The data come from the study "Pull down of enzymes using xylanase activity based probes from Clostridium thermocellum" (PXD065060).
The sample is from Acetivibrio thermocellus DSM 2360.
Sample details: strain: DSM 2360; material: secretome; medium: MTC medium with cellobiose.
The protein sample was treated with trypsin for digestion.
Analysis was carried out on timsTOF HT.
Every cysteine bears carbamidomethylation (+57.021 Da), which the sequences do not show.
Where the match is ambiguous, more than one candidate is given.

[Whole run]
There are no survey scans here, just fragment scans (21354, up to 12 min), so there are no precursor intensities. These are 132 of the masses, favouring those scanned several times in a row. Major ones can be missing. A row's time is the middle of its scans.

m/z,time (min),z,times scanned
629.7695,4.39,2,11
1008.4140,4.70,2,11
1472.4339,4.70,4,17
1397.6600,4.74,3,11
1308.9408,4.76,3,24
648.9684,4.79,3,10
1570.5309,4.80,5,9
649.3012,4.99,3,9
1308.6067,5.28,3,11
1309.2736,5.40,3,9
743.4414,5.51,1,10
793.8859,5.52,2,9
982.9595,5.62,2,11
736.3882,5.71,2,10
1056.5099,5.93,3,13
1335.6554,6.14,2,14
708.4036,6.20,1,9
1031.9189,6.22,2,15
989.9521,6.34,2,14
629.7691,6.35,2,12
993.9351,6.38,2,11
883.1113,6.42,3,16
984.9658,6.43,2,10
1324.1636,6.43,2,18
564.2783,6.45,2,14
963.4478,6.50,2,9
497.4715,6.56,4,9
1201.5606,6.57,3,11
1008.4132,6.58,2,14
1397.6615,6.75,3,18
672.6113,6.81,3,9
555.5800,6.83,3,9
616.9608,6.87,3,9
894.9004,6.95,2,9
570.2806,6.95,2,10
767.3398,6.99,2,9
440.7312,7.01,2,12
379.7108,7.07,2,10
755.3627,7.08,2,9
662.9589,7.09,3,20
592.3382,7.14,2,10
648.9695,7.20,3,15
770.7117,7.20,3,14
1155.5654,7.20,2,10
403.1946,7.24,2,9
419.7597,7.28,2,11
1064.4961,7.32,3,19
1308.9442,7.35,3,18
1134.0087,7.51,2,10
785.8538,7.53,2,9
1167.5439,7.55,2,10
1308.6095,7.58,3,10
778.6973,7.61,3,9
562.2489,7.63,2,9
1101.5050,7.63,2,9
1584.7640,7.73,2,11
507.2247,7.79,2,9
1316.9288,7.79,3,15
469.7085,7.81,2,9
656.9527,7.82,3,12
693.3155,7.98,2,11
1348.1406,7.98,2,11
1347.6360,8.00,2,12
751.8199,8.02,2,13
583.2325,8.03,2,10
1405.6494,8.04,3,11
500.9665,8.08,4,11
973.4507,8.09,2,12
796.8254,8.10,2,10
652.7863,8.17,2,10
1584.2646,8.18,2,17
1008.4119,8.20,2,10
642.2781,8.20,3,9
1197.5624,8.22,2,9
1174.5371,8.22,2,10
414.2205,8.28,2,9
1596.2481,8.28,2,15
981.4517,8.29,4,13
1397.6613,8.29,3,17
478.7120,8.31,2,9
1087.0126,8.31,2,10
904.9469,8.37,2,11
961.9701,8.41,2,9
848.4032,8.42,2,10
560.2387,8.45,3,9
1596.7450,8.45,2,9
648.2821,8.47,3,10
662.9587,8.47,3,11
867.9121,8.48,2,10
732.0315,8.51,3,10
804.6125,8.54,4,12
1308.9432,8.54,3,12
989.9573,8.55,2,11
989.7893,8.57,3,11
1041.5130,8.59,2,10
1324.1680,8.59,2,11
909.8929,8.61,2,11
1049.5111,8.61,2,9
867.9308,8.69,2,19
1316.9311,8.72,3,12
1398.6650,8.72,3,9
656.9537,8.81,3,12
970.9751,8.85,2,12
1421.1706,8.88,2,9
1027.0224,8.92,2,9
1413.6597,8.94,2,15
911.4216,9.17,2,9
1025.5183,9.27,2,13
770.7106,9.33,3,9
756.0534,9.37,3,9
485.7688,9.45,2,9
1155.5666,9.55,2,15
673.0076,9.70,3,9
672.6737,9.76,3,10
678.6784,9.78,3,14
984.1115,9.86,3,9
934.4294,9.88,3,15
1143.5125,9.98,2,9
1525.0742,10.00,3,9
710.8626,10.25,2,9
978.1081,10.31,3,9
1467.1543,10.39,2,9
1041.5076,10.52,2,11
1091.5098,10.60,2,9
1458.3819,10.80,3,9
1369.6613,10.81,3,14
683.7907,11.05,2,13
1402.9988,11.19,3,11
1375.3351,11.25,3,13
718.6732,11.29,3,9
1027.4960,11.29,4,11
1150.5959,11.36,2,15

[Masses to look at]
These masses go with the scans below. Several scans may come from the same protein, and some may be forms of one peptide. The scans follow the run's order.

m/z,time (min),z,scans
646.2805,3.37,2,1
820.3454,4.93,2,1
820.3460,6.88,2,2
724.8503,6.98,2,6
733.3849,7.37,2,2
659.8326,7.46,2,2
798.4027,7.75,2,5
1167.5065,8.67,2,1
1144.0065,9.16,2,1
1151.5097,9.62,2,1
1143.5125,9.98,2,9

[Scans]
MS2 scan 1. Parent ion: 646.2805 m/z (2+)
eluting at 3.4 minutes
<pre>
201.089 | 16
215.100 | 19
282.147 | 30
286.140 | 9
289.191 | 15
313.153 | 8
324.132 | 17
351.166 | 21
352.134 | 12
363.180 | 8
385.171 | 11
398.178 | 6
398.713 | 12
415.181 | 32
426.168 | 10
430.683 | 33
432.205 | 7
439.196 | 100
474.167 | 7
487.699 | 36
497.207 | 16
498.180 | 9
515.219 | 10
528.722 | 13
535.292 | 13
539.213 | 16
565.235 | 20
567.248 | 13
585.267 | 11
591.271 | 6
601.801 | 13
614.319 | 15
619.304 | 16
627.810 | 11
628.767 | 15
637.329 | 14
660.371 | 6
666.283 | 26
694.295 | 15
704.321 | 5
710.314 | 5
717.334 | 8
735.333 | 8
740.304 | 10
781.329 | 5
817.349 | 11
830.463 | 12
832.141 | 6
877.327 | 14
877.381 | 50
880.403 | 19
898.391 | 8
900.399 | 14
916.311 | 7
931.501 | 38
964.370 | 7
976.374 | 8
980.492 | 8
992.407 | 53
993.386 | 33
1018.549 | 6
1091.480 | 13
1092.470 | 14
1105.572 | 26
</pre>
Suggested sequence: EAVDPNTSDGMR
Reliability: 0.99
Annotation: b2 (201.089); b3-H2O (282.147); internal-AVD (286.140); y3 (363.180); b4 (415.181); y8-NH3²⁺ (430.683); y8²⁺ (439.196); y9-H2O²⁺ (487.699); y5 (565.235); y6 (666.283); y8 (877.381); y9 (992.407); y10 (1091.480)

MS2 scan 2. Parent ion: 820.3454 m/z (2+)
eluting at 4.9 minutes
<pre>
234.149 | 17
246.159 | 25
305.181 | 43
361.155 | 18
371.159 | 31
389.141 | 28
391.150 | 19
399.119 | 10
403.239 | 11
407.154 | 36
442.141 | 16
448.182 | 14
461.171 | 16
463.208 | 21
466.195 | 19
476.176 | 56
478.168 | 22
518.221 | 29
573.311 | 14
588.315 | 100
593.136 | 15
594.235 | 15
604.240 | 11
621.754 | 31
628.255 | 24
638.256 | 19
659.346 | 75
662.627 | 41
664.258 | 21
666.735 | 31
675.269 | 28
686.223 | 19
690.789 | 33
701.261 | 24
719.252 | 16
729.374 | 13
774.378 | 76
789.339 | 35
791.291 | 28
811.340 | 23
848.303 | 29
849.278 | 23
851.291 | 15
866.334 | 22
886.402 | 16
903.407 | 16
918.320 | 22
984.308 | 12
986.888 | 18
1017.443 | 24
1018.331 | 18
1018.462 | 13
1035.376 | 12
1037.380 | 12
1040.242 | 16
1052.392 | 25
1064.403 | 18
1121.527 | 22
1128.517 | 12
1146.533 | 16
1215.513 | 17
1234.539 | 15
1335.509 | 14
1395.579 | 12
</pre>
Suggested sequence: ENYSQDEN[Deamidated]APWASK
Reliability: 0.99
Annotation: y2 (234.149); y3 (305.181); b3-H2O (389.141); b3 (407.154); b4-H2O (476.176); y5 (588.315); b5-H2O (604.240); y6 (659.346); b6-H2O (719.252); y7 (774.378); prec-H2O²⁺ (811.340); b7-H2O (848.303); b7-NH3 (849.278); y8-NH3 (886.402); y8 (903.407); y9 (1018.462); b9 (1052.392); y10-H2O (1128.517); y11-H2O (1215.513); b11 (1335.509)

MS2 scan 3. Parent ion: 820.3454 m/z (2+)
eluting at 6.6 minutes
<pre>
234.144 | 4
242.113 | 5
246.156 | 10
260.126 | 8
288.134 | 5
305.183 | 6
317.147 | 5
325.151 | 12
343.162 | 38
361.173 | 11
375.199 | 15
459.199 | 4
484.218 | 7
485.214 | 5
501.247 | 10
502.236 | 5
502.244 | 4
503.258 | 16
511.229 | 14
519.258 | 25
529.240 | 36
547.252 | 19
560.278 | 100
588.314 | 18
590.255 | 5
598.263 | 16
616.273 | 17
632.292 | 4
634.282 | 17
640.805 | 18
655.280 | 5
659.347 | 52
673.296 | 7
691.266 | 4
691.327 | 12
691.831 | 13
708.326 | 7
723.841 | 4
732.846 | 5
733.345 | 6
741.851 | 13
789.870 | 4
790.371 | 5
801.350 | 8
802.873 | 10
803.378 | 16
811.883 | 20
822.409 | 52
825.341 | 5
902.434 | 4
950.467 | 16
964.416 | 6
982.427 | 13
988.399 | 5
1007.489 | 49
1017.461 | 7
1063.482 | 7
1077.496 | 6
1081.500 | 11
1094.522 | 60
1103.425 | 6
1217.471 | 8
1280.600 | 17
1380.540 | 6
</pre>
The same precursor as scan 2, but 2 min later. A modification may sit on another residue here, which would move the fragments between the two sites. Recurring here: that scan's y2, y3, y5 and y6.
Suggested sequence: EN[Deamidated]YSQDENAPWASK
Reliability: 0.65
Alternatives: ENYSQ[Deamidated]DENAPWASK (0.05)
Too few site-determining ions to place the modification firmly.
Annotation, assuming the first: y2 (234.144); y3 (305.183); y5 (588.314); y6 (659.347); y8 (902.434); y9 (1017.461)

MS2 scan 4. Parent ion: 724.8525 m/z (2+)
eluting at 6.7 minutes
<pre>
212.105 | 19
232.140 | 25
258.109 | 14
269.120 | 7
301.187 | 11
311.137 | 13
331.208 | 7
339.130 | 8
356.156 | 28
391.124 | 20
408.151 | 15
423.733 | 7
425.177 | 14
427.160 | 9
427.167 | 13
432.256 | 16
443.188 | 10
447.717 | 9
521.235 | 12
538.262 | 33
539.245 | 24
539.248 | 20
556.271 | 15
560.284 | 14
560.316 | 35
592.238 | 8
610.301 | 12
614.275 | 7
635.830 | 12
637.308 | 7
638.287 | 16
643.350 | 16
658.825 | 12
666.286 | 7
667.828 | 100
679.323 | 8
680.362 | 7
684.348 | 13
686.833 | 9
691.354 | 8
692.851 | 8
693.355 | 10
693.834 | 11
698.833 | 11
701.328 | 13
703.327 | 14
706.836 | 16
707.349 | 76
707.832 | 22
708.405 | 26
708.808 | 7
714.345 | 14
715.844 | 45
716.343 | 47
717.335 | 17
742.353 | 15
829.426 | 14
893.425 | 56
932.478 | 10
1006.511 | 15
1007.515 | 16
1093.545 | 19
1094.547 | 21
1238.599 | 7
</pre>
Suggested sequence: NPGSSLWM[Oxidation]QTVGR
Reliability: 0.99
Annotation: b2 (212.105); y2 (232.140); y3 (331.208); b4-NH3 (339.130); b4 (356.156); b5-H2O (425.177); y4 (432.256); b5 (443.188); b6-H2O (538.262); b6-NH3 (539.245); b6 (556.271); y5 (560.316); y11-H2O²⁺ (610.301); y12-CH4SO²⁺ (635.830); y6-CH4SO (643.350); y12-H2O²⁺ (658.825); y12²⁺ (667.828); prec-CH4SO²⁺ (692.851); prec-CH4SO²⁺ 13C (693.355); y6 (707.349); prec-H2O²⁺ (715.844); prec-NH3²⁺ (716.343); b7 (742.353); y7-CH4SO (829.426); y7 (893.425); y8 (1006.511); y8 13C (1007.515); y9 (1093.545); y9 13C (1094.547)

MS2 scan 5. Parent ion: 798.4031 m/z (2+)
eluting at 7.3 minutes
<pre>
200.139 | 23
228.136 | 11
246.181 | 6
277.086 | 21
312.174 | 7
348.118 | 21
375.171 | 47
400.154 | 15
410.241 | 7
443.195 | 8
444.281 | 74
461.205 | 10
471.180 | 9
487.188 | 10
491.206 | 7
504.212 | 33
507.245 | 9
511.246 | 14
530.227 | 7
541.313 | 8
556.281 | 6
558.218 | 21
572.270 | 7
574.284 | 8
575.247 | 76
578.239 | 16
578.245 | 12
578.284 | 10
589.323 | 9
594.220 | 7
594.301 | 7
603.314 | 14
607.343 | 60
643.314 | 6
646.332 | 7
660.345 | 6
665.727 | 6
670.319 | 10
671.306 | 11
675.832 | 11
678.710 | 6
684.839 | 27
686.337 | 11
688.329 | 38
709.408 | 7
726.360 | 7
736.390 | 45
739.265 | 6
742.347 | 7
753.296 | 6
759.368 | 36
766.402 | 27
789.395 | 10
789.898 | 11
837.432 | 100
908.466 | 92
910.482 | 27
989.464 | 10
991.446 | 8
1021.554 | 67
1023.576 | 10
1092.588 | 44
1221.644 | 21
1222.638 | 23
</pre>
Suggested sequence: NLM[Oxidation]EALATEYPTVK
Reliability: 0.99
Annotation: a2 (200.139); b2 (228.136); y2 (246.181); internal-M[Oxidation]E (277.086); b3 (375.171); y4 (444.281); internal-LM[Oxidation]EA (461.205); b4-NH3 (487.188); b4 (504.212); b5-CH4SO (511.246); b5-NH3 (558.218); b5 (575.247); y5 (607.343); b6-H2O (670.319); b6-NH3 (671.306); y12-H2O²⁺ (675.832); y12²⁺ (684.839); b6 (688.329); y6 (736.390); b7-NH3 (742.347); b7 (759.368); prec-CH4SO²⁺ (766.402); prec-H2O²⁺ (789.395); prec-NH3²⁺ (789.898); y7 (837.432); y8 (908.466); b9 (989.464); y9 (1021.554); y10 (1092.588); y11 (1221.644); y11 13C (1222.638)

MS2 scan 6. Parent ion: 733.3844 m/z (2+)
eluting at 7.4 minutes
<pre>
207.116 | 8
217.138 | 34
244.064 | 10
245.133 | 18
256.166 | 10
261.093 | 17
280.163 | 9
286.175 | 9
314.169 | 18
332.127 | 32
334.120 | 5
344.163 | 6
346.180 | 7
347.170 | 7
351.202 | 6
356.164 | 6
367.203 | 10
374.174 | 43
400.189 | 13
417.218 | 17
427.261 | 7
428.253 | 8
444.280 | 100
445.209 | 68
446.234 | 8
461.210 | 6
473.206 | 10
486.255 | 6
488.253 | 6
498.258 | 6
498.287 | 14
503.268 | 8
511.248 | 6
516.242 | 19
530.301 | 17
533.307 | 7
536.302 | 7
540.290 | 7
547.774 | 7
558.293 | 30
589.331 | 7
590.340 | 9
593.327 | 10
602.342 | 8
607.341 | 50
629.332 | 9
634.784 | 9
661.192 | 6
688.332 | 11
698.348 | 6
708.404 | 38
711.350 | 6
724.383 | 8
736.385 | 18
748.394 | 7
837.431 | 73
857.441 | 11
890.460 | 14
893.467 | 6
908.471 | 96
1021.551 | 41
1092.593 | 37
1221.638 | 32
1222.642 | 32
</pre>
Relative to scan 5, the neutral mass is about 130.04 Da lighter. The peaks in common include that scan's y4, y5, y6, y7, y8, y9, y10 and y11. Moved by the same mass: that scan's b3 to 245.133 (b2 here), b4 to 374.174 (b3 here), b5 to 445.209 (b4 here), b6 to 558.293 (b5 here), b7 to 629.332 (b6 here).
Suggested sequence: LMEALATEYPTVK
Reliability: 0.99
Annotation: a2 (217.138); b2 (245.133); internal-ALA (256.166); internal-LAT (286.175); internal-EAL (314.169); internal-MEA (332.127); a3 (346.180); b3-H2O (356.164); b3 (374.174); a4 (417.218); y4-NH3 (427.261); y4 (444.280); b4 (445.209); a5 (530.301); b5-H2O (540.290); b5 (558.293); y5-H2O (589.331); y5 (607.341); b6 (629.332); prec-H2O²⁺ (724.383); y6 (736.385); y7 (837.431); y8-H2O (890.460); y8 (908.471); y9 (1021.551); y10 (1092.593); y11 (1221.638); y11 13C (1222.642)

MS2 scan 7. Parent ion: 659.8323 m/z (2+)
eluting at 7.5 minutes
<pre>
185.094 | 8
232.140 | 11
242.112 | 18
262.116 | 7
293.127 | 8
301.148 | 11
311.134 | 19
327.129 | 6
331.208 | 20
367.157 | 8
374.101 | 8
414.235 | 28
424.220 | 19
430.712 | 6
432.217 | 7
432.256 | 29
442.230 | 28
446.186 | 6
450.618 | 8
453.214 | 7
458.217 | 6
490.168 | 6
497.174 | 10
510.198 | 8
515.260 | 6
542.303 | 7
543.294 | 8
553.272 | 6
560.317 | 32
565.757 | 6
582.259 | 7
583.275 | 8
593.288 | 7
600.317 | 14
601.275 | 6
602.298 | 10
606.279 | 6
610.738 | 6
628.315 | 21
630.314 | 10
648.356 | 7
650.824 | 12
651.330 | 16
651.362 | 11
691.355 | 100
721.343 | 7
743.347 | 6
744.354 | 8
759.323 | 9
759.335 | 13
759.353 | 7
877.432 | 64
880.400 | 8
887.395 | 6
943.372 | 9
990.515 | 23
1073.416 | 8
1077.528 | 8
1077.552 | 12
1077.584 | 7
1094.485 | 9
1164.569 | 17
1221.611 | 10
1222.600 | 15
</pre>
Relative to scan 4, this peptide measures about 130.04 Da lighter. Shared peaks include scan 4's y2, y3, y4 and y5.
Suggested sequence: PGSSLWMQTVGR
Reliability: 0.99
Annotation: y2 (232.140); b3 (242.112); b4-H2O (311.134); y3 (331.208); a5 (414.235); b5-H2O (424.220); y7-NH3²⁺ (430.712); y4 (432.256); b5 (442.230); internal-WMQ (446.186); y5-H2O (542.303); y5-NH3 (543.294); y5 (560.317); a6 (600.317); y11-H2O²⁺ (602.298); b6 (628.315); prec-H2O²⁺ (650.824); prec-NH3²⁺ (651.330); y6 (691.355); b7 (759.353); y7 (877.432); b8 (887.395); y8 (990.515); y9 (1077.552); y10 (1164.569); y11 (1221.611)

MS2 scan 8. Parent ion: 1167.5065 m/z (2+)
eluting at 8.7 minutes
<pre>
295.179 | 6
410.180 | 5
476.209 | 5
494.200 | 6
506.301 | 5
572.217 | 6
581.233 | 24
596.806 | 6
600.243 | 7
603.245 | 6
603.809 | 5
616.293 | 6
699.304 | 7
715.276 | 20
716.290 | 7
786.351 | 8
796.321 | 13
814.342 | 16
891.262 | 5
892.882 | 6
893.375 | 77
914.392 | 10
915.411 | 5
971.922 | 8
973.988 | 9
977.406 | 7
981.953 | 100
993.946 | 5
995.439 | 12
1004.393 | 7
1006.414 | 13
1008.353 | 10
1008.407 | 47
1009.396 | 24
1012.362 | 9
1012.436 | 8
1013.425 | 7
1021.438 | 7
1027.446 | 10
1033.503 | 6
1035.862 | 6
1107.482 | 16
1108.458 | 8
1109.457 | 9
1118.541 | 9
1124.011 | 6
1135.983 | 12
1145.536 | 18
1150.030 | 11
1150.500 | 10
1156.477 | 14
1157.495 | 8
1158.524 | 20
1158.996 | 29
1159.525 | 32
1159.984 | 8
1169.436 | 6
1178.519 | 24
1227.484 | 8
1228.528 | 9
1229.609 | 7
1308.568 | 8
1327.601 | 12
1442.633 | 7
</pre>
Suggested sequence: FYAW[Dioxidation]DVVNEAVDPNTSDGM[Oxidation]R
Reliability: 0.85
Annotation: y4 (494.200); y5 (581.233); b4 (600.243); b5 (715.276); y7 (796.321); b6 (814.342); y8 (893.375); y9 (1008.407); y18²⁺ (1012.436); b8 (1027.446); y10 (1107.482); b9 (1156.477); prec-NH3²⁺ (1158.996); y11 (1178.519); b11-H2O (1308.568)

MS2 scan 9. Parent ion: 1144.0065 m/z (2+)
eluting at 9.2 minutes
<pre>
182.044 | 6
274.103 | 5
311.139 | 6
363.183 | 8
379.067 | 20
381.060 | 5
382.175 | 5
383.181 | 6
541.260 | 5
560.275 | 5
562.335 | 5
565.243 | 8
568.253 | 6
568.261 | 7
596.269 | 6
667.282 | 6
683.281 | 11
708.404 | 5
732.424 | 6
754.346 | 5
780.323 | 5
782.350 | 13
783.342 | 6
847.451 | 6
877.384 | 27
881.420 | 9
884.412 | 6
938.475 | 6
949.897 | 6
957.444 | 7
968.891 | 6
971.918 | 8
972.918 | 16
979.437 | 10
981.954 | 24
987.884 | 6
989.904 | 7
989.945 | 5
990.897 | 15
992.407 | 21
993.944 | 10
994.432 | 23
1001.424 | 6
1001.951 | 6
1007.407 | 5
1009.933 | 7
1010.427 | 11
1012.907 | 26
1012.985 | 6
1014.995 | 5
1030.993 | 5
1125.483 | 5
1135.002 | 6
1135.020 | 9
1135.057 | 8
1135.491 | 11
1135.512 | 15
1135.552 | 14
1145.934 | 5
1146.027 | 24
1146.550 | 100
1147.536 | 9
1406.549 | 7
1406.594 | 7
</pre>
Compared with scan 1, the neutral mass is about 995.45 Da heavier. The peaks in common include that scan's y3, y5, y8 and y9.
Suggested sequence: FYAWDVVN[Deamidated]EAVDPNTSDGMR
Reliability: 0.90
Alternatives: FYAWDVVNEAVDPNTSDGMR selected as M+1 (0.05)
Either deamidation, or the instrument picked a heavier isotope.
Annotation, assuming the first: b2 (311.139); y3 (363.183); b3 (382.175); y5 (565.243); b4 (568.253); b5 (683.281); y7 (780.323); b6 (782.350); y8 (877.384); b7 (881.420); y9 (992.407); b9 (1125.483); prec-H2O²⁺ (1135.002); prec-NH3²⁺ (1135.491); y13 (1406.594)

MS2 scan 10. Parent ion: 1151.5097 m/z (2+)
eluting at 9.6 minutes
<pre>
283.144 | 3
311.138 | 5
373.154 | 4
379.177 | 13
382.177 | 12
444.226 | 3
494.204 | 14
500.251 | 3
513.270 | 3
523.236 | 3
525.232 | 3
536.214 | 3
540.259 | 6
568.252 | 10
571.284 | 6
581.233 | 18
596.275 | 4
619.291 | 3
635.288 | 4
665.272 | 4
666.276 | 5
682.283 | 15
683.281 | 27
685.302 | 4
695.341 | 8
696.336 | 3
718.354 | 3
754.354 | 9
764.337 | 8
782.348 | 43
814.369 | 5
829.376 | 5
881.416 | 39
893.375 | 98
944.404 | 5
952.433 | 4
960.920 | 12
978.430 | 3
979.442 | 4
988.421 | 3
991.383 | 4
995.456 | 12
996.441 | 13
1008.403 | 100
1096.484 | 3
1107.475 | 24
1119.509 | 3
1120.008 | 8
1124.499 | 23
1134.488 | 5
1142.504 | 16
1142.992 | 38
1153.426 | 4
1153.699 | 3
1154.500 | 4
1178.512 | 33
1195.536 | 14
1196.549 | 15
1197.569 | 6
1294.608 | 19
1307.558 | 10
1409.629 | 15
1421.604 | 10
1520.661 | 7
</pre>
Compared with scan 8, the neutral mass is about 31.99 Da lighter. The peaks in common include that scan's y4, y5, y8, y9, y10 and y11. Moved by the same mass: that scan's b4 to 568.252, b5 to 683.281, b6 to 782.348, b8 to 995.456, b9 to 1124.499.
Suggested sequence: FYAWDVVNEAVDPNTSDGM[Oxidation]R
Reliability: 0.99
Annotation: a2 (283.144); b2 (311.138); y3 (379.177); b3 (382.177); y4 (494.204); internal-WDVV (500.251); internal-YAWD (536.214); a4 (540.259); b4 (568.252); y5 (581.233); b5-H2O (665.272); y6 (682.283); b5 (683.281); a6 (754.354); b6-H2O (764.337); b6 (782.348); y8-CH4SO (829.376); b7 (881.416); y8 (893.375); y9-CH4SO (944.404); y17²⁺ (960.920); b8-NH3 (978.430); y9-NH3 (991.383); b8 (995.456); y18²⁺ (996.441); y9 (1008.403); y10 (1107.475); prec-CH4SO²⁺ (1119.509); prec-CH4SO²⁺ 13C (1120.008); b9 (1124.499); prec-H2O²⁺ (1142.504); prec-NH3²⁺ (1142.992); y11 (1178.512); b10 (1195.536); b10 13C (1196.549); b11 (1294.608); y12 (1307.558); b12 (1409.629); y13 (1421.604); y14 (1520.661)

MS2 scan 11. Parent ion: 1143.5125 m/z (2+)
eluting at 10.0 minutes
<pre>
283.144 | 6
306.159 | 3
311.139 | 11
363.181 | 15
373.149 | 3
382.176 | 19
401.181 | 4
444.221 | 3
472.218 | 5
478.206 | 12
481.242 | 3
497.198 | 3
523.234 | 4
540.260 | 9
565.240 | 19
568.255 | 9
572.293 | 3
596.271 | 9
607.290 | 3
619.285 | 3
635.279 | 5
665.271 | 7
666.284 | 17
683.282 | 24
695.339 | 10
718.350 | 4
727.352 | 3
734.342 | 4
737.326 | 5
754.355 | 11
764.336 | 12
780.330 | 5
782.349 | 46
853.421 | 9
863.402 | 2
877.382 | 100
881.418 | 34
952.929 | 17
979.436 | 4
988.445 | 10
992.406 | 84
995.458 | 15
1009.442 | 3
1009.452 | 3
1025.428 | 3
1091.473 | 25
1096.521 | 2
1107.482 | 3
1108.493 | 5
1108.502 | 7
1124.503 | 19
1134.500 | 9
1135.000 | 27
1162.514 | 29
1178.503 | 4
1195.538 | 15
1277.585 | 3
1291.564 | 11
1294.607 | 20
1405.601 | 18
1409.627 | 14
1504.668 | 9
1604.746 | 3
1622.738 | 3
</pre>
Against scan 9, the neutral mass is about 0.99 Da lighter. The peaks in common include that scan's b5, b6, b7, y3, y5, y7, y8 and y9. Moved by the same mass: that scan's b9 to 1124.503, y13 to 1405.601.
Suggested sequence: FYAWDVVNEAVDPNTSDGMR
Reliability: 0.99
Annotation: a2 (283.144); y2 (306.159); b2 (311.139); y3 (363.181); internal-AWD (373.149); b3 (382.176); internal-WDV (401.181); internal-AWDV (472.218); y4 (478.206); a4 (540.260); y5 (565.240); b4 (568.255); b5-H2O (665.271); y6 (666.284); b5 (683.282); a6 (754.355); b6-H2O (764.336); y7 (780.330); b6 (782.349); a7 (853.421); b7-H2O (863.402); y8 (877.382); b7 (881.418); y17²⁺ (952.929); y18-H2O²⁺ (979.436); y18²⁺ (988.445); y9 (992.406); b8 (995.458); y10 (1091.473); b9-NH3 (1107.482); b9 (1124.503); prec-H2O²⁺ (1134.500); prec-NH3²⁺ (1135.000); y11 (1162.514); b10-NH3 (1178.503); b10 (1195.538); b11-NH3 (1277.585); y12 (1291.564); b11 (1294.607); y13 (1405.601); b12 (1409.627); y14 (1504.668)

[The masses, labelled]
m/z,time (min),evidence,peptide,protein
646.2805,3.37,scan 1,EAVDPNTSDGMR,Beta-xylanase (A3DGI0)
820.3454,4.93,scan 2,ENYSQDEN[Deamidated]APWASK,Beta-xylanase (A3DGI0)
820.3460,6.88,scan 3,EN[Deamidated]YSQDENAPWASK (uncertain),"Beta-xylanase (A3DGI0), if the peptide is right"
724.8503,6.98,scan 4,NPGSSLWM[Oxidation]QTVGR,Beta-xylanase (A3DGI0)
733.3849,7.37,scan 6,LMEALATEYPTVK,Beta-xylanase (A3DGI0)
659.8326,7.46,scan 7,PGSSLWMQTVGR,Beta-xylanase (A3DGI0)
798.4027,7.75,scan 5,NLM[Oxidation]EALATEYPTVK,Beta-xylanase (A3DGI0)
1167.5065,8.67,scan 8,FYAW[Dioxidation]DVVNEAVDPNTSDGM[Oxidation]R,Beta-xylanase (A3DGI0)
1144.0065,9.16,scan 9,FYAWDVVN[Deamidated]EAVDPNTSDGMR,Beta-xylanase (A3DGI0)
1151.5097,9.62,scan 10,FYAWDVVNEAVDPNTSDGM[Oxidation]R,Beta-xylanase (A3DGI0)
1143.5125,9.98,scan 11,FYAWDVVNEAVDPNTSDGMR,Beta-xylanase (A3DGI0)

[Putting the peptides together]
- Scans 1, 2, 4, 5, 6, 7, 8, 9, 10 and 11: 7 peptides of Beta-xylanase (Cthe_1838, A3DGI0). These scans cover residues 304-317, 330-363 and 371-383 of its 619 residues. Scan 3 may belong here too.